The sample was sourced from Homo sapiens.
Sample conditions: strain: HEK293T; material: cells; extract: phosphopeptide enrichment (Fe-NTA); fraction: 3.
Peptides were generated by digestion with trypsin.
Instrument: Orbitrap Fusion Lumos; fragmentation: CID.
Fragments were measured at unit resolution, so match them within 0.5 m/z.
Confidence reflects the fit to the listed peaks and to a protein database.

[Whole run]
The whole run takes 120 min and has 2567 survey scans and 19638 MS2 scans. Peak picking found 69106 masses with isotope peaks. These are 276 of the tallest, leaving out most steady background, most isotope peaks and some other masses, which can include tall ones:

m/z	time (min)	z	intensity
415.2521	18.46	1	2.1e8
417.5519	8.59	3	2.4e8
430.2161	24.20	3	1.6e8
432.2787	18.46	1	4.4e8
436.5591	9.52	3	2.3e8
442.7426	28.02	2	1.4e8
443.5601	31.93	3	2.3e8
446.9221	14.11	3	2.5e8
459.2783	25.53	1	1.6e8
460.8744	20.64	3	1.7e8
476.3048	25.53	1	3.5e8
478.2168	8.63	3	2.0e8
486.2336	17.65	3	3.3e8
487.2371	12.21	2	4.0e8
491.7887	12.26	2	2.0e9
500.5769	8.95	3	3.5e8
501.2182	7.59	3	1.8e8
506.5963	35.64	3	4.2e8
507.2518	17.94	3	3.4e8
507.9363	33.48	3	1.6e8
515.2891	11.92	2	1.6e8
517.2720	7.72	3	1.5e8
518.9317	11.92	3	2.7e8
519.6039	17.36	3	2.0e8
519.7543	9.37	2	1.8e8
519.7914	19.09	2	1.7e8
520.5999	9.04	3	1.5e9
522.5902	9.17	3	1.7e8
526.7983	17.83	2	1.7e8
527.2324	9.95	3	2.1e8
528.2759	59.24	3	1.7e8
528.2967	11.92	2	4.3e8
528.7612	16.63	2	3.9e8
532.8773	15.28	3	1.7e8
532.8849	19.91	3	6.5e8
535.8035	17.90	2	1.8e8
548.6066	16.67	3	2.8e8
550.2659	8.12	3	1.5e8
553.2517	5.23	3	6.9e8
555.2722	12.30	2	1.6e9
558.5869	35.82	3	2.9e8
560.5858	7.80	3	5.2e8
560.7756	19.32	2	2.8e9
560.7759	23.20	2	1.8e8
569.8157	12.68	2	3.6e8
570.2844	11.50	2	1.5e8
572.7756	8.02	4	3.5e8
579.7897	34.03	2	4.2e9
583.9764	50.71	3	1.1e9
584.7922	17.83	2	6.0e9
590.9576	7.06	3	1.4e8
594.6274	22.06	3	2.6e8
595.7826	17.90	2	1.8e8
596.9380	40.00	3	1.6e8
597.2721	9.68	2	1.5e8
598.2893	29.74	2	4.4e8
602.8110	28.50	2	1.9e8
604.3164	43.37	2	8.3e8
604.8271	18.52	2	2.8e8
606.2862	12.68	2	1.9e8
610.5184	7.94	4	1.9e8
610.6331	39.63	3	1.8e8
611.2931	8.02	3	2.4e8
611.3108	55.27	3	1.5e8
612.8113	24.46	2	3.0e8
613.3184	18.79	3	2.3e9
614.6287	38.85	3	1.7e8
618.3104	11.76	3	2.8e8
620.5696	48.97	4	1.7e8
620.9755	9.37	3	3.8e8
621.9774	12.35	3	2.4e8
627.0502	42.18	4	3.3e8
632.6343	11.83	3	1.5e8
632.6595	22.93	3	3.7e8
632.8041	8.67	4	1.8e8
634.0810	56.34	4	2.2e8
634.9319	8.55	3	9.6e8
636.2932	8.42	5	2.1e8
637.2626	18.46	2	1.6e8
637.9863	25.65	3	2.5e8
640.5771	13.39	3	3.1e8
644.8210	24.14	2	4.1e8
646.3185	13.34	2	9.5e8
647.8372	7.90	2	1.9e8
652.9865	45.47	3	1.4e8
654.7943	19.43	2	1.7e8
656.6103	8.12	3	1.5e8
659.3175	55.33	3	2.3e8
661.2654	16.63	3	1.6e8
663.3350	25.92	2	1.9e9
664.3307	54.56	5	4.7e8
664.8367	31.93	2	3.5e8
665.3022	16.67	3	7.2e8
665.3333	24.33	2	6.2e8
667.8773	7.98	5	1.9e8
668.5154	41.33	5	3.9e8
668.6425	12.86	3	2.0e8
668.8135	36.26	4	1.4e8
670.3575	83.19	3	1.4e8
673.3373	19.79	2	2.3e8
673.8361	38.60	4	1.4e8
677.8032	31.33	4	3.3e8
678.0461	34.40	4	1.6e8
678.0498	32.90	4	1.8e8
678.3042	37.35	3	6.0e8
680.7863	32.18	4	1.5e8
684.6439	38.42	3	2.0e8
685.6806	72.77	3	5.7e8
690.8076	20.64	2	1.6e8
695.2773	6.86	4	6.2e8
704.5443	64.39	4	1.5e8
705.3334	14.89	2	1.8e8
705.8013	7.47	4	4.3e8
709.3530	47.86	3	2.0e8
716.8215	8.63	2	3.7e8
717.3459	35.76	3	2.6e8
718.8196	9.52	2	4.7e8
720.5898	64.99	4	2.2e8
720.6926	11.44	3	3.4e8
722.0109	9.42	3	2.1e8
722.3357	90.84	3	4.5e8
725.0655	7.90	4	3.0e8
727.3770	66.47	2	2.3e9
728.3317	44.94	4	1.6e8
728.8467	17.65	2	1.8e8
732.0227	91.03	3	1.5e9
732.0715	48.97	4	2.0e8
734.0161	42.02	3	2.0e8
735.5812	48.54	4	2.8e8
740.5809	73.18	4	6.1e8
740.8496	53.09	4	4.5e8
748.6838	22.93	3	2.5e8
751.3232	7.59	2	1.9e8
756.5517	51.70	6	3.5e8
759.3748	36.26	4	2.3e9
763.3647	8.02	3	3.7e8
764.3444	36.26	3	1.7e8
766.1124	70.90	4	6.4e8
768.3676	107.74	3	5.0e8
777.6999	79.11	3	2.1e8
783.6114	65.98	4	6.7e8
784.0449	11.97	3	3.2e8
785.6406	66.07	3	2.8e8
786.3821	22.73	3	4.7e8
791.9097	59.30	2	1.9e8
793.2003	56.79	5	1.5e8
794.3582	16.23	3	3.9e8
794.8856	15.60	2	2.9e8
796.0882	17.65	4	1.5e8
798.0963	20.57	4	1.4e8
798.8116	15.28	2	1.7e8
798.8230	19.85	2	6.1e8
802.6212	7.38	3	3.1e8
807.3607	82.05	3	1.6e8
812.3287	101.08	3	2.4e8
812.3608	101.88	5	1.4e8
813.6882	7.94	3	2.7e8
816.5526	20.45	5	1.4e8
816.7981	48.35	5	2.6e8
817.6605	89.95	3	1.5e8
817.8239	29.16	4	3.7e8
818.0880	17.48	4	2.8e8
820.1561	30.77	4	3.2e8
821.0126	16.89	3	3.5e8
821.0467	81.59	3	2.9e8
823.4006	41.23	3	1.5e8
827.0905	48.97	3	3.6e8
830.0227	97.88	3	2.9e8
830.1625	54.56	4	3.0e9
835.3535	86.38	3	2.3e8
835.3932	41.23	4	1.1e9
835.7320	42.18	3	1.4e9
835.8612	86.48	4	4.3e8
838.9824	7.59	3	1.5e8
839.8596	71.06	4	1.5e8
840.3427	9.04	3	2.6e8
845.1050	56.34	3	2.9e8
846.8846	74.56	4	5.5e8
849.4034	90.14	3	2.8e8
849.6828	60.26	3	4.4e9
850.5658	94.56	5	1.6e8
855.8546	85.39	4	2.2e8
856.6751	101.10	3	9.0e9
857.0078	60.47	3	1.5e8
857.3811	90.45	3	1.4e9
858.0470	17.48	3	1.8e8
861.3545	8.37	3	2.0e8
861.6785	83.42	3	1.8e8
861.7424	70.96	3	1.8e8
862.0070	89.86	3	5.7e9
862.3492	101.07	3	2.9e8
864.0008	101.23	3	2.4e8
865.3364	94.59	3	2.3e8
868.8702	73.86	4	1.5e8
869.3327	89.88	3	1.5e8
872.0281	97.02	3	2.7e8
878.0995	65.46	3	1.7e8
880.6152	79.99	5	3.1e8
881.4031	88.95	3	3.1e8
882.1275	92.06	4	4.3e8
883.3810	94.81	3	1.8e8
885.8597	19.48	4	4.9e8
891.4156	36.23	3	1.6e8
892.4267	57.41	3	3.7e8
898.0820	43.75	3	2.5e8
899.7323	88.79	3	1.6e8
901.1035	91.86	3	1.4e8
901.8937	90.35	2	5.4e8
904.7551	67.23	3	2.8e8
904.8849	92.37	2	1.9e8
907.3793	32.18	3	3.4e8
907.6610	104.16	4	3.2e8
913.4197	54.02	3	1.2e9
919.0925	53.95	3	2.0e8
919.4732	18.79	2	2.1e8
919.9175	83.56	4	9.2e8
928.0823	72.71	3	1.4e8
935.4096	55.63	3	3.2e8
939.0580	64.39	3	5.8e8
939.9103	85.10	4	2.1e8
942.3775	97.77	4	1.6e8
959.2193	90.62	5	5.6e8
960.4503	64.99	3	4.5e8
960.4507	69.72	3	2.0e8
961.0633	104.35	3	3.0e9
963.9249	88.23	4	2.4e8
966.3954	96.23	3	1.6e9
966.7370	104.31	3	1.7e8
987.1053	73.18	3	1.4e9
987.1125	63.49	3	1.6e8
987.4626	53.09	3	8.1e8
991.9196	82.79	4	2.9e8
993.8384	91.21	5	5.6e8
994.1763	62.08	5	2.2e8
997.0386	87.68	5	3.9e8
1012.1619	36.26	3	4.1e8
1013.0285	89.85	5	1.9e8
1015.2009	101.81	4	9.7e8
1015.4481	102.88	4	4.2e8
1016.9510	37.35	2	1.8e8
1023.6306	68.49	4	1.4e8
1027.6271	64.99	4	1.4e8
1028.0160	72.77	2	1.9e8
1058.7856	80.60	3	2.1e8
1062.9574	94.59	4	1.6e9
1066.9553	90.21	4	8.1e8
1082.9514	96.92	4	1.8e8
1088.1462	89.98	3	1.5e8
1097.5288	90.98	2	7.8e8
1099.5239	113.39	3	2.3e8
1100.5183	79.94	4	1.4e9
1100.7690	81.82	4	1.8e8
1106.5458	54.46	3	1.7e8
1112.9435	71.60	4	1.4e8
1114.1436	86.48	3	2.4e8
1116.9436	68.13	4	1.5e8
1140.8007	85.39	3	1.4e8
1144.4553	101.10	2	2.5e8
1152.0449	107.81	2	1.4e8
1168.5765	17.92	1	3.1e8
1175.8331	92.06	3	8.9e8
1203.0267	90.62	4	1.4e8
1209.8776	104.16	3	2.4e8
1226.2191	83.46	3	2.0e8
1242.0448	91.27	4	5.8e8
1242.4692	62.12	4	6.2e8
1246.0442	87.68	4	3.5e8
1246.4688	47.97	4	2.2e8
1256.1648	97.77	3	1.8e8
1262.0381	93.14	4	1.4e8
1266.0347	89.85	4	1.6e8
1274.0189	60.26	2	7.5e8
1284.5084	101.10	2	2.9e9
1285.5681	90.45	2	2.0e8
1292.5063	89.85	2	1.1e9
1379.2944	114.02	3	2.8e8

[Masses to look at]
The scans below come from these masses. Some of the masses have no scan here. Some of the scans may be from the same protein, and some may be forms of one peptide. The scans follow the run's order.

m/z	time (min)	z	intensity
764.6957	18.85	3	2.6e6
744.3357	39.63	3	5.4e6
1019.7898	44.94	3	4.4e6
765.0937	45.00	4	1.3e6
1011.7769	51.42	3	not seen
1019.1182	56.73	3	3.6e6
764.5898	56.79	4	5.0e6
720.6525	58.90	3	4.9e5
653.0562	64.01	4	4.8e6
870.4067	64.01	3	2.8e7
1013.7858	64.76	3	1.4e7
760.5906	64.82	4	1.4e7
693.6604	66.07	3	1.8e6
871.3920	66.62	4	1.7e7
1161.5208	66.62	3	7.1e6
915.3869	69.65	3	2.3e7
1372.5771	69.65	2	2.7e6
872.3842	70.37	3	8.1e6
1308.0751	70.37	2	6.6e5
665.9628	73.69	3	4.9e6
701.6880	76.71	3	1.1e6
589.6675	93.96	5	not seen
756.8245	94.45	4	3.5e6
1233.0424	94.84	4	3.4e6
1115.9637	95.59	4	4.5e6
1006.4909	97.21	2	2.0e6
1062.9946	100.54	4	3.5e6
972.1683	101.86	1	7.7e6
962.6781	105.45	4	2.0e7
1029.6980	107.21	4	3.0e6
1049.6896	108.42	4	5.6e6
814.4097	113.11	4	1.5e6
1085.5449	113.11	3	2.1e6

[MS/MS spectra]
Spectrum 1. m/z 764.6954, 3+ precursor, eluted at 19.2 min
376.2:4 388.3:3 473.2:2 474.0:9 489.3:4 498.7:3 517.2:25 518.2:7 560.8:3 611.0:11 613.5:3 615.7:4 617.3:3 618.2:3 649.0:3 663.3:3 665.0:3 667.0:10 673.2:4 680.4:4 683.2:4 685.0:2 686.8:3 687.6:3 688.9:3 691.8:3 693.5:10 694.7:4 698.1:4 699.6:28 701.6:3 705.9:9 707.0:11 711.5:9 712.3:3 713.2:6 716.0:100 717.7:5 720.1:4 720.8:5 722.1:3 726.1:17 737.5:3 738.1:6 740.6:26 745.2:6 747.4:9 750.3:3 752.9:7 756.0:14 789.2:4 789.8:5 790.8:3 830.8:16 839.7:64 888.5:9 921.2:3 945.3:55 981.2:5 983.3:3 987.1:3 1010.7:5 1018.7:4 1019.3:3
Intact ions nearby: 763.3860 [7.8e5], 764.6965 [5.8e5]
Annotation: y3 +NSR = 376.2, y16 2+ = 888.5, b2 +(tmt)-SA = 388.3, y6-H3PO4 = 617.3, b12-H2O 2+ = 716.0, b18-H3PO4 2+ = 1010.7, a3 = 489.3, b3 or y5-NH3 = 517.2, b14-H3PO4 2+ or y15-H2O 2+ = 830.8, y15 2+ or y16-H3PO4 2+ = 839.7
Candidates:
1. (tmt)-SAEPRPELGPGQET(ph)GTNSR (65%)
2. (tmt)-SAEPRPELGPGQETGT(ph)NSR (15%)
3. (tmt)-SAEPRPELGPGQETGTNS(ph)R (10%)
Source protein: Microtubule cross-linking factor 1 (MTCL1, Q9Y4B5)

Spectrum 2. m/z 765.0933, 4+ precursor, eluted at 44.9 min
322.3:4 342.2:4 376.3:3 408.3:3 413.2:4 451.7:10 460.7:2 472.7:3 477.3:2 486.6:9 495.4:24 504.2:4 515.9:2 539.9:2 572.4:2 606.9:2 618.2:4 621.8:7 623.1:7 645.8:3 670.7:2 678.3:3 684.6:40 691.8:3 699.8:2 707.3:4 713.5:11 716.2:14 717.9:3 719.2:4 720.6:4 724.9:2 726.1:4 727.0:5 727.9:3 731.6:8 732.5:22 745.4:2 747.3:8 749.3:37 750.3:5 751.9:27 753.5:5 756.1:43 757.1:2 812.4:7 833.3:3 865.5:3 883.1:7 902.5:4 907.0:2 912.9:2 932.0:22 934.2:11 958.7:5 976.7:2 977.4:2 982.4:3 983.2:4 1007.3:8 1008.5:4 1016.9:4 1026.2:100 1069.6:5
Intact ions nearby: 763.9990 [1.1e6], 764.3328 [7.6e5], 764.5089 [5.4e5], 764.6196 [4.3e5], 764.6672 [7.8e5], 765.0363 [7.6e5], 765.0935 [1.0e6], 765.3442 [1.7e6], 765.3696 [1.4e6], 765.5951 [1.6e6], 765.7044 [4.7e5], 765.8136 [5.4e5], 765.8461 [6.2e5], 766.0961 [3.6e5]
Annotation: y2 +FR = 322.3, y16 2+ = 934.2, y18 2+ +PS = 1026.2, y18 3+ = 684.6, y19 2+ +S = 1069.6, y19 3+ = 713.5, b4 = 618.2, b8 = 1007.3, b8 iso1 = 1008.5
Candidates:
1. (tmt)-VDSSTNSSPSPQQSESLS(ph)PAHTSDFR (40%)
2. (tmt)-VDSSTNSSPSPQQSESLSPAHTS(ph)DFR (20%)
3. (tmt)-VDSSTNSSPSPQQSESLSPAHT(ph)SDFR (10%)
4. (tmt)-VDSSTNSSPS(ph)PQQSESLSPAHTSDFR (10%)
Source protein: B-cell CLL/lymphoma 7 protein family member B (BCL7B, Q9BQE9), if the peptide is right

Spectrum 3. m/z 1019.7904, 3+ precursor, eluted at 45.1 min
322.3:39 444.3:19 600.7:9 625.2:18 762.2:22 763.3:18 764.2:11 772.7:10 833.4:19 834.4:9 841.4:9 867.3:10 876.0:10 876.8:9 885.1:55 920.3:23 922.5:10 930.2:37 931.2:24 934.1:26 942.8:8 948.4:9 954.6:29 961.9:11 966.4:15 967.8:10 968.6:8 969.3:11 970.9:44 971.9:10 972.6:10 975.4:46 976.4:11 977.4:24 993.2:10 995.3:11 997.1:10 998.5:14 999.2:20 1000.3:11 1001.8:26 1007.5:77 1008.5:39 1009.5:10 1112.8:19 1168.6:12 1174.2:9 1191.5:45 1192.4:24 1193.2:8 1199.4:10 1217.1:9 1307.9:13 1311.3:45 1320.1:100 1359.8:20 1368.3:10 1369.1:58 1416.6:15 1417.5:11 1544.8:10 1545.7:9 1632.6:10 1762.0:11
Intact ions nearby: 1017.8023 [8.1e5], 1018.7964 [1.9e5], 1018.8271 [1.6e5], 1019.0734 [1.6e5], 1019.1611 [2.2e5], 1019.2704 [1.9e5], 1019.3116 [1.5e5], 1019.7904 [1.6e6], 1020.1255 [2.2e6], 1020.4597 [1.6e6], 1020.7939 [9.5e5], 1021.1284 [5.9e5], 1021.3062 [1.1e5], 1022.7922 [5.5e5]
Annotation: y2 +FR = 322.3, y5 +TSD = 625.2, y6 +H = 762.2, y8 +PA = 930.2, y16 2+ = 934.1, y17 2+ +S = 977.4, y24 2+ = 1307.9, b2 +(tmt)-VD = 444.3, b7 = 920.3, b8 +S = 1007.5, b10 +PS = 1191.5, b12 +PQ = 1416.6, b13 +Q = 1544.8, b21 2+ = 1217.1, b23 2+ +TS = 1311.3, b24 2+ +D = 1369.1, b24-H3PO4 2+ = 1320.1, b24-H2O 2+ = 1359.8, y14-H3PO4 2+ or b13 2+ = 772.7, y7 or b6 = 833.4, y16-H3PO4 2+ or y15 2+ = 885.1, y8 iso1 = 931.2, b8 iso1 = 1008.5, b10 iso1 = 1192.4, b12 iso1 = 1417.5, b13 iso1 = 1545.7
Candidates:
1. (tmt)-VDSSTNSSPSPQQSESLS(ph)PAHTSDFR (75%)
2. (tmt)-VDSSTNSSPSPQQSES(ph)LSPAHTSDFR (15%)
3. (tmt)-VDSSTNSSPSPQQS(ph)ESLSPAHTSDFR (5%)
Source protein: B-cell CLL/lymphoma 7 protein family member B (BCL7B, Q9BQE9)

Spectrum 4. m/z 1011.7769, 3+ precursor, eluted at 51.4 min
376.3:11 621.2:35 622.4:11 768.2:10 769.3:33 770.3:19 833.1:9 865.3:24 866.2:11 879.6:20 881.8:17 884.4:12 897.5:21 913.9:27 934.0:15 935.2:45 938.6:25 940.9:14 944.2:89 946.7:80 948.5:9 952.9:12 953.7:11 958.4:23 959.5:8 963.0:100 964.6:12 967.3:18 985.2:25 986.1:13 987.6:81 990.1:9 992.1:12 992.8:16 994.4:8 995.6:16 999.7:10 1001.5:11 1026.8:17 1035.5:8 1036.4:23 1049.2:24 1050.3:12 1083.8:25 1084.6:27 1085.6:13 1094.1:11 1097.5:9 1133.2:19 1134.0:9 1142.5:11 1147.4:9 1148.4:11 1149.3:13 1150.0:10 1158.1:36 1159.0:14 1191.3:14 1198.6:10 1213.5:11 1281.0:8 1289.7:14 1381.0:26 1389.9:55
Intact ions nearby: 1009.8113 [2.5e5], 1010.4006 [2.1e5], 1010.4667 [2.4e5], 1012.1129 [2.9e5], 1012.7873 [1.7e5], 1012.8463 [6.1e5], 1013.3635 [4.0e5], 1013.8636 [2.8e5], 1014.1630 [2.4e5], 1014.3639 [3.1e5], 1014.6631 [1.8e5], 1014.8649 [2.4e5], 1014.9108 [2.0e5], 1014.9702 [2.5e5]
Annotation: y1 +K(tmt) = 376.3, y4 +TYE = 769.3, y5 +D = 884.4, y10 2+ = 879.6, y11 2+ +E = 944.2, y12 2+ +D = 1001.5, b3 +(tmt)-EFD = 621.2, b5 +ED = 865.3, b7 +S(ph)D = 1147.4, b10 2+ +EK(tmt)E = 881.8, b11 2+ +E = 946.7, b14 2+ +EED = 1133.2, y15-H3PO4 2+ = 1158.1, b7-H3PO4 = 1049.2, b9-H3PO4 2+ = 768.2, b10-H3PO4 2+ = 833.1, b11-H3PO4 2+ = 897.5, b14-H3PO4 2+ = 1083.8, y7 or y14 2+ = 1142.5, b3 iso1 = 622.4, y4 iso1 = 770.3, b5 iso1 = 866.2, b7-H3PO4 iso1 = 1050.3
Candidates:
1. (tmt)-EFDEDS(ph)DEK(tmt)EEEEDTYEK(tmt) (99%)
Source protein: 17S U2 SnRNP complex component HTATSF1 (HTATSF1, O43719)

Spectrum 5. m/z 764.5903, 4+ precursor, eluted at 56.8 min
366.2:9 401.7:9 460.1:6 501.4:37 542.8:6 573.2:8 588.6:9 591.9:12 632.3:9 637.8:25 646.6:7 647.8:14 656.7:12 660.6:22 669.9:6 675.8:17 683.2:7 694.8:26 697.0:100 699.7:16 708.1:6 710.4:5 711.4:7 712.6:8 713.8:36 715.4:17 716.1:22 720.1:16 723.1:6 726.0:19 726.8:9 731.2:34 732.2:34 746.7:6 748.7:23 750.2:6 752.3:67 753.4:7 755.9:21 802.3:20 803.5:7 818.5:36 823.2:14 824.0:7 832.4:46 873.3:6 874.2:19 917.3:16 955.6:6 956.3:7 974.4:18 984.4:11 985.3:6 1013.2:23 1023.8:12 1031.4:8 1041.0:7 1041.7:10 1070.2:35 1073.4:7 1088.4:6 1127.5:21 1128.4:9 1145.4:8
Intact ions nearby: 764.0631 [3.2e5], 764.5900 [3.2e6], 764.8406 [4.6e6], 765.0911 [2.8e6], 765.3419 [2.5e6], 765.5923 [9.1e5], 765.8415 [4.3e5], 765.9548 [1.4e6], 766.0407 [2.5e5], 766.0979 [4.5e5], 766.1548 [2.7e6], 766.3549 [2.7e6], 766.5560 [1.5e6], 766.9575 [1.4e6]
Annotation: y9 2+ = 501.4, y10 2+ +T(ph) = 591.9, y12 2+ +PL = 697.0, y14 2+ +NE = 818.5, y17 3+ +GM(ox)Q = 656.7, y18 3+ +G = 675.8, y19 2+ +G = 1041.7, y19 3+ = 694.8, y20 2+ +G = 1070.2, y20 3+ = 713.8, b2 +(tmt)-TE = 460.1, b5 +EAA = 731.2, b6 +A = 802.3, b7 +D = 917.3, b8 +G = 974.4, b9 +G = 1031.4, b10 +G = 1088.4, b11 +G = 1145.4, b15 2+ = 832.4, y10-H3PO4 2+ = 542.8, y13-H3PO4 2+ = 712.6, y15-H2O 2+ = 873.3, y21 3+ or y13-H2O 2+ = 752.3, y24 3+ or b15-H2O 2+ = 823.2, y17 2+ or y9-NH3 = 984.4, y21 2+ or b11-H2O = 1127.5, b6 iso1 = 803.5
Candidates:
1. (tmt)-TEEAAADGGGGM(ox)QNEPLT(ph)PGYHGFPAR (95%)
Source protein: Isoform 6 of RNA binding protein fox-1 homolog 2 (RBFOX2, O43251-6)

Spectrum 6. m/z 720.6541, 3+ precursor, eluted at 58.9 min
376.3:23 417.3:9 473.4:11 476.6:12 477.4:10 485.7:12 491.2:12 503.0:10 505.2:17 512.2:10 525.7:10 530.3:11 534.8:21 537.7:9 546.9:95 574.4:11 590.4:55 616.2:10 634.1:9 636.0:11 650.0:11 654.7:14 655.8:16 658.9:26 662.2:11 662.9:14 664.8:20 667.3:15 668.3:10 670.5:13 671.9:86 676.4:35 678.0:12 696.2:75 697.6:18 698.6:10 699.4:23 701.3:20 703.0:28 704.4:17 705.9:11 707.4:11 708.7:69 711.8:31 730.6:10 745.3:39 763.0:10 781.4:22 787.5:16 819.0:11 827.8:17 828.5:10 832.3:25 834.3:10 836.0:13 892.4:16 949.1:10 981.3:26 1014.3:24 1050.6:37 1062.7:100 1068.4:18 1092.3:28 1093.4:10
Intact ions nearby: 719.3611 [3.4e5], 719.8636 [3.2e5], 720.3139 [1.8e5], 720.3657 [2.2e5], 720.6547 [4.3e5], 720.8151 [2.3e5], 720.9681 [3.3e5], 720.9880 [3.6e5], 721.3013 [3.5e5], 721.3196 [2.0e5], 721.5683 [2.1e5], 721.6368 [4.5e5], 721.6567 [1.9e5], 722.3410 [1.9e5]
Annotation: y6 = 745.3, y7 +S = 832.3, y9 2+ +PY = 546.9, y10 2+ +S = 590.4, b4 = 662.2, b6 +DG = 834.3, b7 +F = 981.3, b8 +S = 1068.4, b10 2+ +PY = 664.8, b11 2+ +S = 708.7, b8-H3PO4 2+ = 485.7
Candidates:
1. (tmt)-APS(ph)PDGFSPYSPEETNR (90%)
Source protein: Mitogen-activated protein kinase kinase kinase 1 (MAP3K1, Q13233)

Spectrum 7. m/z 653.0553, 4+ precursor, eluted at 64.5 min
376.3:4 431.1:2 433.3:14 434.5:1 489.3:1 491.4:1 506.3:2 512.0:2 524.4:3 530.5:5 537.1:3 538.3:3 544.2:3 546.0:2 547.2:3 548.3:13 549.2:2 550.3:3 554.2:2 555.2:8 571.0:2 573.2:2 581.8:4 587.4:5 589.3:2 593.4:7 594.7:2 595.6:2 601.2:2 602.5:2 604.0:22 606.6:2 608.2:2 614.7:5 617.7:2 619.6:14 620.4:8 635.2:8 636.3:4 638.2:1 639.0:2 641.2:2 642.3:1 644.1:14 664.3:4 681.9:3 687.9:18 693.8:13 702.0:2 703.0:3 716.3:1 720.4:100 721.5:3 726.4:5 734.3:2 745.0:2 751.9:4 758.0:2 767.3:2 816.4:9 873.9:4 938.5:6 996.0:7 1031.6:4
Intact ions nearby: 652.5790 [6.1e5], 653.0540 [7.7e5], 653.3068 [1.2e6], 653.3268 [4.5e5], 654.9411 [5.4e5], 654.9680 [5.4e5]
Annotation: y1 +K(tmt) = 376.3, y2 +G = 433.3, y3 +D = 548.3, b8 2+ = 751.9, b9 2+ +E = 816.4, b11 2+ +DE = 938.5, b13 2+ +DA = 1031.6, b8-H3PO4 2+ = 703.0, b9-H3PO4 2+ = 767.3, a4 = 720.4, y4 or b3 = 619.6, y2 iso1 = 434.5, y3 iso1 = 549.2
Candidates:
1. (tmt)-LFEES(ph)DDK(tmt)EDEDADGK(tmt) (99%)
Source protein: 17S U2 SnRNP complex component HTATSF1 (HTATSF1, O43719)

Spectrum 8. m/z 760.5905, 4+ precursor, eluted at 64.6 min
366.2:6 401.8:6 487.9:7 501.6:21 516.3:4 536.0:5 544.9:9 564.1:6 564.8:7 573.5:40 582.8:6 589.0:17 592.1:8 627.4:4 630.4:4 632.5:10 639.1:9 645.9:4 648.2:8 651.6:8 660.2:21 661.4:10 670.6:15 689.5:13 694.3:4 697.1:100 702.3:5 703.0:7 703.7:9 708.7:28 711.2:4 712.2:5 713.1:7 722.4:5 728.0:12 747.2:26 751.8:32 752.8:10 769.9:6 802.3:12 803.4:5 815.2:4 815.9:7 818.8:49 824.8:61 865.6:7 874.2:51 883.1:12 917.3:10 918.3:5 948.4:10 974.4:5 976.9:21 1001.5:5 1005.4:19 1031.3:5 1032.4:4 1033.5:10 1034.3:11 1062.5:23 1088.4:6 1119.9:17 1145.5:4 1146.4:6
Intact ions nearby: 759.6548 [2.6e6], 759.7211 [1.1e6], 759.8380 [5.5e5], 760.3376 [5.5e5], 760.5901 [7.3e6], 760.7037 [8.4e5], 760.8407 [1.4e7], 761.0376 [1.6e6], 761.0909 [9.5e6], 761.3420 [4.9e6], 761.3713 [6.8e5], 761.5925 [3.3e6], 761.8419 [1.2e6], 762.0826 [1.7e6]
Compared with scan 5, this peptide measures about 16.00 Da lighter. The peaks in common include that scan's b6, b7, b8, b9, b10, b11, y12 2+ and y14 2+. Moved by the same mass, divided by the ion's charge: scan 5's b15 2+ to 824.8, y19 2+ to 1033.5, y19 3+ to 689.5.
Annotation: y9 = 1001.5, y12 2+ +PLT(ph) = 697.1, y14 2+ +NE = 818.8, y16 3+ +MQ = 632.5, y17 2+ +G = 976.9, y18 2+ +G = 1005.4, y19 2+ +G = 1033.5, y19 3+ = 689.5, y21 2+ +DG = 1119.9, b4 = 660.2, b6 +AA = 802.3, b7 +D = 917.3, b8 +G = 974.4, b9 +G = 1031.3, b10 +G = 1088.4, b10 2+ = 544.9, b11 +G = 1145.5, b15 2+ = 824.8, y11 2+ or y12-H3PO4 2+ = 648.2, b4 iso1 = 661.4, b6 iso1 = 803.4, b7 iso1 = 918.3
Candidates:
1. (tmt)-TEEAAADGGGGMQNEPLT(ph)PGYHGFPAR (95%)
Source protein: Isoform 6 of RNA binding protein fox-1 homolog 2 (RBFOX2, O43251-6)

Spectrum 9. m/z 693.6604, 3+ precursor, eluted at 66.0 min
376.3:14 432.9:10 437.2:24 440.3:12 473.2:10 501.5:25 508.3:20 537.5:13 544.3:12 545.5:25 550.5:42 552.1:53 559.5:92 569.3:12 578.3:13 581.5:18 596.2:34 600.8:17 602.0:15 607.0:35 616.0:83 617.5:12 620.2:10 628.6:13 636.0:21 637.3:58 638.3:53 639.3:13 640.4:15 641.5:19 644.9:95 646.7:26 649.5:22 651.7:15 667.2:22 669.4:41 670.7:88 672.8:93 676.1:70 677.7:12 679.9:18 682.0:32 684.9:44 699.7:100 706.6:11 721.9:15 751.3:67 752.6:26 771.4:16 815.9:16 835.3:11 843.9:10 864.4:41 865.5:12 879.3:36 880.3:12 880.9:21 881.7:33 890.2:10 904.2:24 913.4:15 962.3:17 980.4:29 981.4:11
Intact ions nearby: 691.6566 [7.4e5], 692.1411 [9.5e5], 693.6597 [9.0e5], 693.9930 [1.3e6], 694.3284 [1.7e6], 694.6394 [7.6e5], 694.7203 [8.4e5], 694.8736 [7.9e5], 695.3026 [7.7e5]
Annotation: y4 = 569.3, y8 2+ = 550.5, y9 2+ +T = 600.8, y11 2+ +LE = 721.9, y13 2+ +ED = 843.9, b3 +(tmt)-YED = 637.3, b5 +LE = 879.3, b6 +T = 980.4, b7 2+ +H = 559.5, b8 2+ +L = 616.0, y6-H3PO4 = 751.3, b11-H3PO4 2+ = 771.4, b13-H3PO4 2+ = 904.2, y3 or b5 2+ = 440.3, b9 2+ or y11-H3PO4 2+ = 672.8, y7 or b6-H2O = 962.3, b5 iso1 = 880.3, b6 iso1 = 981.4
Candidates:
1. (tmt)-YEDLETHLLS(ph)EQHR (99%)
Source protein: Protein DBF4 homolog A (DBF4, Q9UBU7)

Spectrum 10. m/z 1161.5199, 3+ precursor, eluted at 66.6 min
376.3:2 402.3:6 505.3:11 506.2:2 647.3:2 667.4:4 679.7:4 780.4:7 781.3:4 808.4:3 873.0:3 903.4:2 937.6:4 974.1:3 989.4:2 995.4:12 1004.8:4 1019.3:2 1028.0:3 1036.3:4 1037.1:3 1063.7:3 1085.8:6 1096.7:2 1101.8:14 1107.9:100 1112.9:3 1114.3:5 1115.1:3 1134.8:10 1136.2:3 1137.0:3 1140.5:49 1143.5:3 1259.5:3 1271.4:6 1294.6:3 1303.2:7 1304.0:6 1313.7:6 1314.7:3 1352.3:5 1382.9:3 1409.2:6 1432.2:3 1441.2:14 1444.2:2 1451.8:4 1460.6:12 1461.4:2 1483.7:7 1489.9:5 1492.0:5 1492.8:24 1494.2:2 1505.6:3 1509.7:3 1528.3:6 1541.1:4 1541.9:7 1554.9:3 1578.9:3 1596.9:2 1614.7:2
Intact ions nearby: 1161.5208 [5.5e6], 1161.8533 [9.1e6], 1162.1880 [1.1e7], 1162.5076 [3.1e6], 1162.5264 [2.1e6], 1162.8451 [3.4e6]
Annotation: y1 +K(tmt) = 376.3, y2 +E = 505.3, y13 2+ = 937.6, y20 2+ = 1352.3, y23 2+ +PAL = 1492.8, y24 2+ +P = 1541.1, b2 +(tmt)-TA = 402.3, b5 +PPA = 667.4, b6 +L = 780.4, b11 = 1313.7, b23 2+ = 1432.2, y16-NH3 2+ = 1134.8, y20-H3PO4 2+ = 1303.2, b19-H3PO4 2+ = 1136.2, y23 3+ or y24-H3PO4 3+ = 995.4, y2 iso1 = 506.2, b6 iso1 = 781.3, b11 iso1 = 1314.7
Candidates:
1. (tmt)-TAPPALPTGYDS(ph)EEEEESRPM(ox)SYDEK(tmt) (95%)
Source protein: Bromodomain-containing protein 2 (BRD2, P25440)

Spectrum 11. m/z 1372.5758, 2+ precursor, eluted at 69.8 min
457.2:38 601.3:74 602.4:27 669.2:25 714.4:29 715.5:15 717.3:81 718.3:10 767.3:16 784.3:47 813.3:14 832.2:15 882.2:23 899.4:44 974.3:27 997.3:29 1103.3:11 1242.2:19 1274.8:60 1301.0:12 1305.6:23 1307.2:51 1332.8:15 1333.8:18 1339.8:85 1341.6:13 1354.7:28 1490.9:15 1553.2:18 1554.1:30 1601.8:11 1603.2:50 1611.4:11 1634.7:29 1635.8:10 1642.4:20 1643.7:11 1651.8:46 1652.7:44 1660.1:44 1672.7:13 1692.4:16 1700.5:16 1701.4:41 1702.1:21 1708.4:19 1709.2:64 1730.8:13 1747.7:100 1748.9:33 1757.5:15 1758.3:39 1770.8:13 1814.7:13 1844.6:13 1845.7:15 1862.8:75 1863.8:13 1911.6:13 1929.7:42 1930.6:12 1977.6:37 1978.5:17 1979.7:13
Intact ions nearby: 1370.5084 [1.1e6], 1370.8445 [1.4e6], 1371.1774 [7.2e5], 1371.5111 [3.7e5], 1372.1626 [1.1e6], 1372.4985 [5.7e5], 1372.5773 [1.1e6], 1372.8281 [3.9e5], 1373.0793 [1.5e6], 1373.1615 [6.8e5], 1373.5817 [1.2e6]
Annotation: y6 = 717.3, y7 +D = 832.2, y9 +AA = 974.3, y10 +E = 1103.3, y15 = 1634.7, y16 +L = 1747.7, y17 +D = 1862.8, b5 = 767.3, b6 +D = 882.2, b7 +D = 997.3, b11 = 1341.6, b14 +NWE = 1770.8, y16-NH3 = 1730.8, b3-H3PO4 = 457.2, b5-H3PO4 = 669.2, b6-H3PO4 = 784.3, b7-H3PO4 = 899.4, b14-H3PO4 = 1672.7, b16-H3PO4 = 1814.7, b17-H3PO4 = 1929.7, y6 iso1 = 718.3, y15 iso1 = 1635.8, y16 iso1 = 1748.9, y17 iso1 = 1863.8, b17-H3PO4 iso1 = 1930.6
Candidates:
1. (tmt)-SAS(ph)PDDDLGSSNWEAADLGNEER (85%)
2. (tmt)-S(ph)ASPDDDLGSSNWEAADLGNEER (15%)
Source protein: Small acidic protein (SMAP, O00193)

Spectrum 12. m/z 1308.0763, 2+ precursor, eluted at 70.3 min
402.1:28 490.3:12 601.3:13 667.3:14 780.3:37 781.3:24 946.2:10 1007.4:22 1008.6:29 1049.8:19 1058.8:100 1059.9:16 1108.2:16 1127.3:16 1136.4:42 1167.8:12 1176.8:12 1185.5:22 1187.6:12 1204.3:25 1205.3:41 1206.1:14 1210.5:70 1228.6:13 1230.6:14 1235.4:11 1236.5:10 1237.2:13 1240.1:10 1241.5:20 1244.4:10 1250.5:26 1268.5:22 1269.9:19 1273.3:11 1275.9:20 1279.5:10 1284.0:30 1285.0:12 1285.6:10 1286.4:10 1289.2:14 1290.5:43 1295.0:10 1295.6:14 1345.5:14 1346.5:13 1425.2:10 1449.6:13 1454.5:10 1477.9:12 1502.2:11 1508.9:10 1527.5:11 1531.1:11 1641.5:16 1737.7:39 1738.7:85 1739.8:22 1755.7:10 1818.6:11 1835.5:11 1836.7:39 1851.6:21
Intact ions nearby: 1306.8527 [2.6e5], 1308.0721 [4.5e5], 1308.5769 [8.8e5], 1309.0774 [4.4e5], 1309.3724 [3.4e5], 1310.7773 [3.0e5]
Annotation: y4 = 490.3, y15 = 1835.5, y18 2+ +PAL = 1058.8, b2 +(tmt)-TA = 402.1, b5 +PPA = 667.3, b6 +L = 780.3, y10-H3PO4 = 1204.3, y15-H3PO4 = 1737.7, y15-NH3 = 1818.6, b11-H2O = 1295.6, b19-H3PO4 2+ = 1136.4, a9 = 1007.4, b14 or y14 = 1738.7, b6 iso1 = 781.3
Candidates:
1. (tmt)-TAPPALPTGYDS(ph)EEEEESRPM (40%)
2. (tmt)-TAPPALPT(ph)GYDSEEEEESRPM (25%)
Source protein: Bromodomain-containing protein 2 (BRD2, P25440), if the peptide is right

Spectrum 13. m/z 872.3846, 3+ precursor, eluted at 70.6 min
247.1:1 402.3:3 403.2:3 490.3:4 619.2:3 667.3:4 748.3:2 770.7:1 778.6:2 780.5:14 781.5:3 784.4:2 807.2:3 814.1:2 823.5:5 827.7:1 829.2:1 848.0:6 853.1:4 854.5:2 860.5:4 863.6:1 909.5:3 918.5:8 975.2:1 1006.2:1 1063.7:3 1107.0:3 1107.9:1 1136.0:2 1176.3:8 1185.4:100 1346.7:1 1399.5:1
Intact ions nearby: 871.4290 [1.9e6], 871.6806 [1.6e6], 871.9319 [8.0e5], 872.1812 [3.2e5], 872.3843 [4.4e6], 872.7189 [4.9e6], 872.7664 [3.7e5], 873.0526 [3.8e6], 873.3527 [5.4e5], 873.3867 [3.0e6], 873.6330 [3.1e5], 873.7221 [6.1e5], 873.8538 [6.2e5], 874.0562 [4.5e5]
Relative to scan 10, the neutral mass is about 867.41 Da lighter. Shared peaks include that scan's b2, b5 and b6. Moved by the same mass, divided by the ion's charge: scan 10's y20 2+ to 918.5 (y15 2+ here).
Annotation: y2 +PM = 247.1, y4 +SR = 490.3, y5 +E = 619.2, y6 +E = 748.3, y15 2+ = 918.5, b2 +(tmt)-TA = 402.3, b5 +PPA = 667.3, b6 +L = 780.5, b17 2+ = 1063.7, b18 2+ +S = 1107.0, b19 2+ +R = 1185.4, y15-H2O 2+ = 909.5, b19-H2O 2+ or b19-NH3 2+ = 1176.3, b6 iso1 = 781.5
Candidates:
1. (tmt)-TAPPALPTGYDS(ph)EEEEESRPM (65%)
2. (tmt)-TAPPALPT(ph)GYDSEEEEESRPM (20%)
3. (tmt)-TAPPALPTGY(ph)DSEEEEESRPM (10%)
Source protein: Bromodomain-containing protein 2 (BRD2, P25440)

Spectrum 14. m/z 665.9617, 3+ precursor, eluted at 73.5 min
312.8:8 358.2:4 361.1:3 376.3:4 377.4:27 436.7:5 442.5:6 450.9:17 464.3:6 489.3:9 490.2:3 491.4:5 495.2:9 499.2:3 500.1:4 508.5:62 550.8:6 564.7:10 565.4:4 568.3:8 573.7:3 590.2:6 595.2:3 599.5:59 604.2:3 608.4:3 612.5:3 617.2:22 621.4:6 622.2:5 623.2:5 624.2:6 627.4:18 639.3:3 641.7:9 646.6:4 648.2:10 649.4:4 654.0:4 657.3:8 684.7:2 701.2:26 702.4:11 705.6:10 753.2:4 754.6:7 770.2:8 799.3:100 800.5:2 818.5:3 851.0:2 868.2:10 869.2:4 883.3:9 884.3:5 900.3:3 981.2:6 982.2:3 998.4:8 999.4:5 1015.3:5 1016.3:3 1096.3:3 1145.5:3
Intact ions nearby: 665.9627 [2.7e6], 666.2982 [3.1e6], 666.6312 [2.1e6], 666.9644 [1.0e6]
Annotation: y2 +WR = 361.1, y3 +Q = 489.3, y4 +D = 604.2, y5 +P = 701.2, y6 +S(ph) = 868.2, y7 +L = 981.2, y8 +D = 1096.3, b1 +(tmt)-Q = 358.2, b2 +H = 495.2, b3 +E = 624.2, b3 2+ = 312.8, b4 +E = 753.2, b4 2+ = 377.4, b5 +F = 900.3, b5 2+ = 450.9, b6 +D = 1015.3, b6 2+ = 508.5, b7 2+ +L = 564.7, b11 2+ = 818.5, y6-H3PO4 = 770.2, y9-H3PO4 = 1145.5, b8-H3PO4 2+ = 599.5, b10-H3PO4 2+ = 705.6, b8 2+ or b9-H3PO4 2+ = 648.2, b5-NH3 or y7-H3PO4 = 883.3, y3 iso1 = 490.2, y5 iso1 = 702.4, y6 iso1 = 869.2, y7 iso1 = 982.2, b6 iso1 = 1016.3
Candidates:
1. (tmt)-QHEEFDLS(ph)PDQWR (99%)
Source protein: Telomerase-binding protein EST1A (SMG6, Q86US8)

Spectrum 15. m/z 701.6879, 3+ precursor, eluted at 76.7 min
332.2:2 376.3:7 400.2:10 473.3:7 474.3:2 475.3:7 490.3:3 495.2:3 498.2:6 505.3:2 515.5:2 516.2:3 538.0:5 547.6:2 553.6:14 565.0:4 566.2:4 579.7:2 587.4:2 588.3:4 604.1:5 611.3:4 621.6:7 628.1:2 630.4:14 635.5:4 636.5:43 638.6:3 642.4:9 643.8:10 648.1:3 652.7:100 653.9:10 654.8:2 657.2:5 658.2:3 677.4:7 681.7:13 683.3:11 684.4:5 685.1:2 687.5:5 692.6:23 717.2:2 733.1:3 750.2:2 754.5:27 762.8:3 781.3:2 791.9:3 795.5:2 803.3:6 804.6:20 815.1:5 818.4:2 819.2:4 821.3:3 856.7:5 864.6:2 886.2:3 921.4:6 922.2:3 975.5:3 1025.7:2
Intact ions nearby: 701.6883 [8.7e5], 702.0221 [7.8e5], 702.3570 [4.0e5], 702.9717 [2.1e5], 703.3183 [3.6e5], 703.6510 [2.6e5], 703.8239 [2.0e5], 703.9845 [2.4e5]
Annotation: y1 +K(tmt) = 376.3, y2 +V = 475.3, y6 = 975.5, b2 +(tmt)-TS(ph) = 498.2, y11-H3PO4 2+ = 754.5, b2-H3PO4 = 400.2, b9-H3PO4 2+ = 636.5
Candidates:
1. (tmt)-TS(ph)PS(ph)PIRIEEEVK(tmt) (90%)
2. (tmt)-T(ph)SPS(ph)PIRIEEEVK(tmt) (10%)
Source protein: Histone acetyltransferase KAT6B (KAT6B, Q8WYB5)

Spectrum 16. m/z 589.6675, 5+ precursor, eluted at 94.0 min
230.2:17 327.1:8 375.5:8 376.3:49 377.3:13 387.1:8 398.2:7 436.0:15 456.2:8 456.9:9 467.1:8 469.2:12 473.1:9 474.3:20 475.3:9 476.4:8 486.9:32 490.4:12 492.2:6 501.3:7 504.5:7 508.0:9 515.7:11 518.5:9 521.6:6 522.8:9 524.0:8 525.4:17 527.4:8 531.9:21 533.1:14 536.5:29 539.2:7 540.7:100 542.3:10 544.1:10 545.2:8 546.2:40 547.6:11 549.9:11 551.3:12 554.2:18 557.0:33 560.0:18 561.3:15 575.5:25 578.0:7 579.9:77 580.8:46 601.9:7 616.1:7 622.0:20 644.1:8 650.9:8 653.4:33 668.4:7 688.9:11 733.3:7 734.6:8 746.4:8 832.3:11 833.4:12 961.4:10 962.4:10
Annotation: y1 +K(tmt) = 376.3, y6 2+ = 486.9, y7 2+ +V = 536.5, y8 2+ +S = 579.9, y9 2+ +F = 653.4, y10 2+ +A = 688.9, y11 2+ +D = 746.4, b4 = 327.1, b5 +A = 398.2, b6 +A = 469.2, y1 iso1 = 377.3
Candidates:
1. (ac)-AAAAAAAGDS(ph)DSWDADAFSVEDPVRK(tmt) (55%)
2. (ac)-AAAAAAAGDSDS(ph)WDADAFSVEDPVRK(tmt) (40%)
Source protein: Eukaryotic translation initiation factor 3 subunit J (EIF3J, O75822)

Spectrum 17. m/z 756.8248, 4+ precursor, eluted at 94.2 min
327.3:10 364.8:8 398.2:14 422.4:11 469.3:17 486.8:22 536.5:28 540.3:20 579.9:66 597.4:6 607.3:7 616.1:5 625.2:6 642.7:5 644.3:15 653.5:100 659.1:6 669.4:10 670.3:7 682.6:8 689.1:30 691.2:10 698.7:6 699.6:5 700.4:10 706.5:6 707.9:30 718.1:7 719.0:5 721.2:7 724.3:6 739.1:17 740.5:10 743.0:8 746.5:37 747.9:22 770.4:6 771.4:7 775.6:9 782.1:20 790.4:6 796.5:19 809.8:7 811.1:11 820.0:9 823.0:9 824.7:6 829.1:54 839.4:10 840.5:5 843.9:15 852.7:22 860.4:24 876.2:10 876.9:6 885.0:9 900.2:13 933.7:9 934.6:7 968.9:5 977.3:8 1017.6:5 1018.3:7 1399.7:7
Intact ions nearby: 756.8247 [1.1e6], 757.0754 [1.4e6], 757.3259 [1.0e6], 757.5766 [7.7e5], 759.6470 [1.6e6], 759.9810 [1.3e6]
Annotation: y4 2+ = 364.8, y5 2+ +D = 422.4, y6 2+ +E = 486.8, y7 2+ +V = 536.5, y8 2+ +S = 579.9, y9 2+ +F = 653.5, y10 2+ +A = 689.1, y11 2+ +D = 746.5, y12 2+ +A = 782.1, y13 2+ +D = 839.4, y19 3+ = 829.1, y20 3+ +A = 852.7, y22 3+ +AA = 900.2, b4 = 327.3, b5 +A = 398.2, b6 +A = 469.3, b7 +A = 540.3, b8 +G = 597.4, b16 2+ = 824.7, b17 2+ +A = 860.4, b18 2+ +F = 933.7, b19 2+ +S = 977.3, b13-H3PO4 2+ = 625.2, b14-H3PO4 2+ = 682.6, b18-H3PO4 2+ = 885.0
Candidates:
1. (ac)-AAAAAAAGDS(ph)DS(ph)WDADAFSVEDPVRK(tmt) (99%)
Source protein: Eukaryotic translation initiation factor 3 subunit J (EIF3J, O75822)

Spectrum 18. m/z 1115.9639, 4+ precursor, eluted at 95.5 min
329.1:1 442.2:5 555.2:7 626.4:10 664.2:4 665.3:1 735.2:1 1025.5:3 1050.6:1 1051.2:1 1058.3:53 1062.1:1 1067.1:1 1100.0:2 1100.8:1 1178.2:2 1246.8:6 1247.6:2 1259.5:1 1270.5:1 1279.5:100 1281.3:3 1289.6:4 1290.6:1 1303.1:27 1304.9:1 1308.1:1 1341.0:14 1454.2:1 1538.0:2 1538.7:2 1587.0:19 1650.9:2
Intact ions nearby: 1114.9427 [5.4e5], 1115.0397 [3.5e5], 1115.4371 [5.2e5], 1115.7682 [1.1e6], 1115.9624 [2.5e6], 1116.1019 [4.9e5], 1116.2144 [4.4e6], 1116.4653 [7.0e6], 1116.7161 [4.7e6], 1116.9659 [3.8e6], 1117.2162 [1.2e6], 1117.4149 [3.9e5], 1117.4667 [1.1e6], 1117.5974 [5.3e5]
Annotation: y20 2+ = 1341.0, y25 2+ = 1587.0, y25 3+ = 1058.3, y33 3+ = 1279.5, y34 3+ +A = 1303.1, b4 = 329.1, b5 +L = 442.2, b6 +L = 555.2, b7 +A = 626.4, b15 = 1289.6, y25-H3PO4 3+ = 1025.5, b15 iso1 = 1290.6
Candidates:
1. (ac)-SAAGLLAPAPAQAGAPPAPEYYPEEDEELES(ph)AEDDERS(ph)C(cam)R (65%)
2. (ac)-SAAGLLAPAPAQAGAPPAPEYY(ph)PEEDEELESAEDDERS(ph)C(cam)R (5%)
3. (ac)-SAAGLLAPAPAQAGAPPAPEYY(ph)PEEDEELES(ph)AEDDERSC(cam)R (5%)
Source protein: Sin3 histone deacetylase corepressor complex component SDS3 (SUDS3, Q9H7L9), if the peptide is right

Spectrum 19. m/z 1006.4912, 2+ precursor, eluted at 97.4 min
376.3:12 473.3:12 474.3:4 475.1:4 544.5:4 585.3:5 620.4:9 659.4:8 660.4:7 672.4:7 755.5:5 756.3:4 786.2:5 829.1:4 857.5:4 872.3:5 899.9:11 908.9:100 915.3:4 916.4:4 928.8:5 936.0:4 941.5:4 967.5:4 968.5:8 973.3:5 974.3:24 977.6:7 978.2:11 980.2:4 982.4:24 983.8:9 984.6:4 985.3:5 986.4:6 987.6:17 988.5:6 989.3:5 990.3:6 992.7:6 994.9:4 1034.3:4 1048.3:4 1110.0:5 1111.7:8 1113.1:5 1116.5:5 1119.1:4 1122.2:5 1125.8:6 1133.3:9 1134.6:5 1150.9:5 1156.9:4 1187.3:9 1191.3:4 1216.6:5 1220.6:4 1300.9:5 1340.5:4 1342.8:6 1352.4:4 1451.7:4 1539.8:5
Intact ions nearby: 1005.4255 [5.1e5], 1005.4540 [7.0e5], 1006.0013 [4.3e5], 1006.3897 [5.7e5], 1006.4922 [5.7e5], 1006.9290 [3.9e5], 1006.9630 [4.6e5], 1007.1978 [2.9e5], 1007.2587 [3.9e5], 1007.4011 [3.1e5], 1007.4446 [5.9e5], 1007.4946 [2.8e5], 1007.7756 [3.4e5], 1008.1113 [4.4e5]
Annotation: -
Candidates: unknown

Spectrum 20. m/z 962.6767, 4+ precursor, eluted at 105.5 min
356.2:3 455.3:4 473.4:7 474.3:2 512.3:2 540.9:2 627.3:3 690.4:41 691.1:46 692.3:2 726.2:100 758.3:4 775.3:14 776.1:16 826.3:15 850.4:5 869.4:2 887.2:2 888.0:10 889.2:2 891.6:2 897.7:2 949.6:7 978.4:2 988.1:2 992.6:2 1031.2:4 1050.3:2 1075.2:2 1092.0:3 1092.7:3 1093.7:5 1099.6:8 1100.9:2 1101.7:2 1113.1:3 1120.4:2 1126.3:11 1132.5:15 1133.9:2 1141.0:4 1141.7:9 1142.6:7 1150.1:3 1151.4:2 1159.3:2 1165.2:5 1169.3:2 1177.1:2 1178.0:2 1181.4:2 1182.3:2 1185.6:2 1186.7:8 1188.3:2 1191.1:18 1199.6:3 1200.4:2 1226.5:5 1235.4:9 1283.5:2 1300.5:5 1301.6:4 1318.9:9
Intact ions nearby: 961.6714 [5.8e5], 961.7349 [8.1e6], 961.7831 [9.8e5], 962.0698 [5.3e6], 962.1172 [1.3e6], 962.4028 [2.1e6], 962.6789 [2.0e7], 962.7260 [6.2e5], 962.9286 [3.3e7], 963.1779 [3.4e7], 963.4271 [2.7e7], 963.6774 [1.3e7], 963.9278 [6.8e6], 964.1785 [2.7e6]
Annotation: y2 +PK(tmt) = 473.4, y7 2+ = 540.9, y10 2+ +PSD = 690.4, y11 2+ +A = 726.2, y12 2+ +V = 775.3, y14 2+ +MT = 891.6, y19 2+ = 1191.1, y21 3+ +LS(ph) = 888.0, b3 +(ac)-ALE = 356.2, b4 +V = 455.3, b6 +GD = 627.3, b7 +M = 758.3, b12 = 1300.5, b20 2+ = 1150.1, b21 2+ +V = 1199.6, b22 2+ +A = 1235.4, b20-H2O 2+ = 1141.0, y13 2+ or b15-H3PO4 2+ = 826.3, y2 iso1 = 474.3, b12 iso1 = 1301.6
Candidates:
1. (ac)-ALEVGDMEDGQLS(ph)DS(ph)DSDMTVAPSDRPLQLPK(tmt) (80%)
2. (ac)-ALEVGDMEDGQLS(ph)DSDS(ph)DMTVAPSDRPLQLPK(tmt) (15%)
Source protein: Phosphorylated adapter RNA export protein (PHAX, Q9H814)

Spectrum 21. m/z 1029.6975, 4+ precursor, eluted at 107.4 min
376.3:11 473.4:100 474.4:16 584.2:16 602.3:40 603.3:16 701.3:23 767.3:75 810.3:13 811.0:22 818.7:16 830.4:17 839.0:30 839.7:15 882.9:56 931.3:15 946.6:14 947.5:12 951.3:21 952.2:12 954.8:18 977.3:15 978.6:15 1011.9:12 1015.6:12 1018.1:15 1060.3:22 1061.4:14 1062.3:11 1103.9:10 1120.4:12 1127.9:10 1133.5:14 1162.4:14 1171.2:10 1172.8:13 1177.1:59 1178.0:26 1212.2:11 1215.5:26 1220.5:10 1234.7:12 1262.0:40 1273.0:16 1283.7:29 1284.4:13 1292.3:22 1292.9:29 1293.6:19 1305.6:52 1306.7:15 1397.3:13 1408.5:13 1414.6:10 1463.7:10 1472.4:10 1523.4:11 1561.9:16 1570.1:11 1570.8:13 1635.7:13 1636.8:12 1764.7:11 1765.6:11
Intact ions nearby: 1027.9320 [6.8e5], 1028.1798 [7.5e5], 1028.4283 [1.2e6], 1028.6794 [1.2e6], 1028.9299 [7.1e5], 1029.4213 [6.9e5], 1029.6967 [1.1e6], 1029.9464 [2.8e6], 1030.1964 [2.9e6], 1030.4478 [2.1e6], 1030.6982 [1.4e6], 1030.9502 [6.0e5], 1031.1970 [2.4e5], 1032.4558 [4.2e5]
Annotation: y1 +K(tmt) = 376.3, y2 +P = 473.4, y3 +E = 602.3, y4 +V = 701.3, y5 +E = 830.4, y6 +F = 977.3, y11 2+ = 767.3, y13 2+ +GS = 839.0, b10 = 1408.5, b12 +NL = 1635.7, b13 +E = 1764.7, b19 2+ = 1220.5, b21 2+ +GS = 1292.9, b23 2+ +PF = 1414.6, b24 2+ +D = 1472.4, b26 2+ +PV = 1570.1, b18-H3PO4 2+ = 1127.9, b21-H2O 2+ = 1283.7, b13 2+ or y14 2+ = 882.9, y2 iso1 = 474.4, y3 iso1 = 603.3, b12 iso1 = 1636.8, b13 iso1 = 1765.6
Candidates:
1. (tmt)-EDDS(ph)SSDSFENLEEESNESGSPFDPVFEVEPK(tmt) (30%)
2. (tmt)-EDDSS(ph)SDSFENLEEESNESGSPFDPVFEVEPK(tmt) (25%)
3. (tmt)-EDDSSSDS(ph)FENLEEESNESGSPFDPVFEVEPK(tmt) (20%)
4. (tmt)-EDDSSS(ph)DSFENLEEESNESGSPFDPVFEVEPK(tmt) (20%)
Source protein: Activity-dependent neuroprotector homeobox protein (ADNP, Q9H2P0)

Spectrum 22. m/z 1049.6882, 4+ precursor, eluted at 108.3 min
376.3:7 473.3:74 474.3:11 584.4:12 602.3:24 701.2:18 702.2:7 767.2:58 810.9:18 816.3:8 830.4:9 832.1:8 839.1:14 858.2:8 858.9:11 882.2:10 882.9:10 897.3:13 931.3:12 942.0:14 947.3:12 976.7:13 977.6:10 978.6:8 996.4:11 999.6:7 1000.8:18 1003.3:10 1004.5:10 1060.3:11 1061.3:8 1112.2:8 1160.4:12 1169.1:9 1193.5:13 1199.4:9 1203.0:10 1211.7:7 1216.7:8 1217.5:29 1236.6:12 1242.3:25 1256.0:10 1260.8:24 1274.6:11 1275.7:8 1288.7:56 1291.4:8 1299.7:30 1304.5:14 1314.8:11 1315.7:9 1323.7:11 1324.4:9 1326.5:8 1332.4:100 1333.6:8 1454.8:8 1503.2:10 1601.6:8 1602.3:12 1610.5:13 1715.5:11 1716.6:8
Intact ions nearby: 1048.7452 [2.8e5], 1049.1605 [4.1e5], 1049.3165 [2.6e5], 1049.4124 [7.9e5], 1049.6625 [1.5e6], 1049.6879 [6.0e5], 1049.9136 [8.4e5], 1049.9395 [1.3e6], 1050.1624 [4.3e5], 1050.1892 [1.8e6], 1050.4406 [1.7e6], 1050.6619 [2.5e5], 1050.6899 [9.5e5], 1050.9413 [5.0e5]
Annotation: y1 +K(tmt) = 376.3, y2 +P = 473.3, y3 +E = 602.3, y5 +EV = 830.4, y9 = 1288.7, y11 2+ +PF = 767.2, y13 2+ +GS = 839.1, y16 2+ +NES = 1004.5, y18 2+ +ES = 1112.2, b11 = 1602.3, b12 +L = 1715.5, b19 2+ = 1260.8, b21 2+ +GS = 1332.4, b23 2+ +PF = 1454.8, b26 2+ +DPV = 1610.5, y3-H2O = 584.4, b7-H3PO4 = 947.3, b19-H3PO4 2+ = 1211.7, y2 iso1 = 474.3, b12 iso1 = 1716.6
Candidates:
1. (tmt)-EDDS(ph)SSDS(ph)FENLEEESNESGSPFDPVFEVEPK(tmt) (20%)
2. (tmt)-EDDSS(ph)SDS(ph)FENLEEESNESGSPFDPVFEVEPK(tmt) (15%)
3. (tmt)-EDDSSS(ph)DS(ph)FENLEEESNESGSPFDPVFEVEPK(tmt) (10%)
4. (tmt)-EDDS(ph)SS(ph)DSFENLEEESNESGSPFDPVFEVEPK(tmt) (10%)
Source protein: Activity-dependent neuroprotector homeobox protein (ADNP, Q9H2P0), if the peptide is right

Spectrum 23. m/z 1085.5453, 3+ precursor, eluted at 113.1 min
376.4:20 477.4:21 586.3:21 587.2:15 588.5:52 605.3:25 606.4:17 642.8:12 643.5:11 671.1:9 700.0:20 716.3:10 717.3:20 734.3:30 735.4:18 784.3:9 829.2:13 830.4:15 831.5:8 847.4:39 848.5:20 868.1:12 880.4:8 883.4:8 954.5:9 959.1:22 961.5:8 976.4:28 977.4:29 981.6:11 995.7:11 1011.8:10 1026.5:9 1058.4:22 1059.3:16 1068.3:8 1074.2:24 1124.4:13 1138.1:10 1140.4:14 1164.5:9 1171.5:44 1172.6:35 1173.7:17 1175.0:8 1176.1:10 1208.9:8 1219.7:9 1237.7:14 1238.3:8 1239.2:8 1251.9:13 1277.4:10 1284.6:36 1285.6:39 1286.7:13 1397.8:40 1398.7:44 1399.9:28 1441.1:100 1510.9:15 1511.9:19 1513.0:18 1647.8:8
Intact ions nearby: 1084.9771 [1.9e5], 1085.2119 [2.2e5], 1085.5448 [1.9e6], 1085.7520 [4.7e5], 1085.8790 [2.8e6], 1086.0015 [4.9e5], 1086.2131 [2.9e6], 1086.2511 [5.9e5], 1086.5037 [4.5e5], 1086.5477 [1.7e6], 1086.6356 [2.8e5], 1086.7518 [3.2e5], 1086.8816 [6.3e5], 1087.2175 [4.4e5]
Annotation: y1 +K(tmt) = 376.4, y2 +T = 477.4, y3 +Q = 605.3, y4 +E = 734.3, y5 +L = 847.4, y6 +E = 976.4, b3 +(tmt)-LNE = 586.3, b5 +ED = 830.4, b7 +EV = 1058.4, b8 +I = 1171.5, b9 +L = 1284.6, b10 +L = 1397.8, b11 +L = 1510.9, b14 2+ +DS(ph)D = 954.5, y4-H2O = 716.3, y4-NH3 = 717.3, y13-H3PO4 2+ = 880.4, y4 iso1 = 735.4, b5 iso1 = 831.5, y5 iso1 = 848.5, b7 iso1 = 1059.3, b8 iso1 = 1172.6
Candidates:
1. (tmt)-LNEEDEVILLLDS(ph)DEELELEQTK(tmt) (99%)
Source protein: Structure-specific endonuclease subunit SLX4 (SLX4, Q8IY92)

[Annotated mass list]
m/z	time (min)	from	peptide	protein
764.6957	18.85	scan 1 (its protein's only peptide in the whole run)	(tmt)-SAEPRPELGPGQET(ph)GTNSR (site uncertain)	MTCL1 (rests on one peptide)
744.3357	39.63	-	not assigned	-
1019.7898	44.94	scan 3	(tmt)-VDSSTNSSPSPQQSESLS(ph)PAHTSDFR (site uncertain)	BCL7B
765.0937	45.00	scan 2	(tmt)-VDSSTNSSPSPQQSESLS(ph)PAHTSDFR (only a guess)	BCL7B, if the peptide is right
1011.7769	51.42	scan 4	(tmt)-EFDEDS(ph)DEK(tmt)EEEEDTYEK(tmt)	HTATSF1
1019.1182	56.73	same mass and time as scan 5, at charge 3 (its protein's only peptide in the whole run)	(tmt)-TEEAAADGGGGM(ox)QNEPLT(ph)PGYHGFPAR	RBFOX2 (rests on one peptide)
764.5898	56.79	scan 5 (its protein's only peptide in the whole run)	(tmt)-TEEAAADGGGGM(ox)QNEPLT(ph)PGYHGFPAR	RBFOX2 (rests on one peptide)
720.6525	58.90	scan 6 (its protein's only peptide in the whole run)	(tmt)-APS(ph)PDGFSPYSPEETNR	MAP3K1 (rests on one peptide)
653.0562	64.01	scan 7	(tmt)-LFEES(ph)DDK(tmt)EDEDADGK(tmt)	HTATSF1
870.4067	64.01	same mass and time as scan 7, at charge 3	(tmt)-LFEES(ph)DDK(tmt)EDEDADGK(tmt)	HTATSF1
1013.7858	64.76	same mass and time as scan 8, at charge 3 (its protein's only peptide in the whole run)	(tmt)-TEEAAADGGGGMQNEPLT(ph)PGYHGFPAR	RBFOX2 (rests on one peptide)
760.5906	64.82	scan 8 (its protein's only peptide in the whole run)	(tmt)-TEEAAADGGGGMQNEPLT(ph)PGYHGFPAR	RBFOX2 (rests on one peptide)
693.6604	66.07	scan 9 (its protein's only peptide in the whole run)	(tmt)-YEDLETHLLS(ph)EQHR	DBF4 (rests on one peptide)
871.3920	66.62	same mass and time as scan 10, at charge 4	(tmt)-TAPPALPTGYDS(ph)EEEEESRPM(ox)SYDEK(tmt)	BRD2
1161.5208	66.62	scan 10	(tmt)-TAPPALPTGYDS(ph)EEEEESRPM(ox)SYDEK(tmt)	BRD2
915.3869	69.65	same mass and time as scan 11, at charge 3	(tmt)-SAS(ph)PDDDLGSSNWEAADLGNEER (site uncertain)	SMAP
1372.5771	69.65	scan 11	(tmt)-SAS(ph)PDDDLGSSNWEAADLGNEER (site uncertain)	SMAP
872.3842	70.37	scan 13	(tmt)-TAPPALPTGYDS(ph)EEEEESRPM (site uncertain)	BRD2
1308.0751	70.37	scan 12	(tmt)-TAPPALPTGYDS(ph)EEEEESRPM (only a guess)	BRD2, if the peptide is right
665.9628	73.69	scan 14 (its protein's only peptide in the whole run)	(tmt)-QHEEFDLS(ph)PDQWR	SMG6 (rests on one peptide)
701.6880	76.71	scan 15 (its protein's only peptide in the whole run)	(tmt)-TS(ph)PS(ph)PIRIEEEVK(tmt) (site uncertain)	KAT6B (rests on one peptide)
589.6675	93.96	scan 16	(ac)-AAAAAAAGDS(ph)DSWDADAFSVEDPVRK(tmt) (site uncertain)	EIF3J
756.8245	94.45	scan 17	(ac)-AAAAAAAGDS(ph)DS(ph)WDADAFSVEDPVRK(tmt)	EIF3J
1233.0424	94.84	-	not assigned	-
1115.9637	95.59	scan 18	(ac)-SAAGLLAPAPAQAGAPPAPEYYPEEDEELES(ph)AEDDERS(ph)C(cam)R (uncertain)	SUDS3, if the peptide is right
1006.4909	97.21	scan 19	not assigned	-
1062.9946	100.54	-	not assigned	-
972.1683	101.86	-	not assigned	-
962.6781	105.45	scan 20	(ac)-ALEVGDMEDGQLS(ph)DS(ph)DSDMTVAPSDRPLQLPK(tmt) (site uncertain)	PHAX
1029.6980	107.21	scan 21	(tmt)-EDDS(ph)SSDSFENLEEESNESGSPFDPVFEVEPK(tmt) (site uncertain)	ADNP
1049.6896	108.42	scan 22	(tmt)-EDDS(ph)SSDS(ph)FENLEEESNESGSPFDPVFEVEPK(tmt) (only a guess)	ADNP, if the peptide is right
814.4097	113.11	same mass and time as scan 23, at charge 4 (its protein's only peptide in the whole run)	(tmt)-LNEEDEVILLLDS(ph)DEELELEQTK(tmt)	SLX4 (rests on one peptide)
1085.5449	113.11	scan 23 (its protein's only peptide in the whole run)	(tmt)-LNEEDEVILLLDS(ph)DEELELEQTK(tmt)	SLX4 (rests on one peptide)

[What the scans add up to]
- Scans 4 and 7: 2 peptides of 17S U2 SnRNP complex component HTATSF1 (HTATSF1, O43719). These scans cover residues 619-636 and 672-687 of its 755 residues.
- Scans 10 and 13: 2 peptides of Bromodomain-containing protein 2 (BRD2, P25440). These scans cover residues 622-647 of its 801 residues. Scan 12 may belong here too.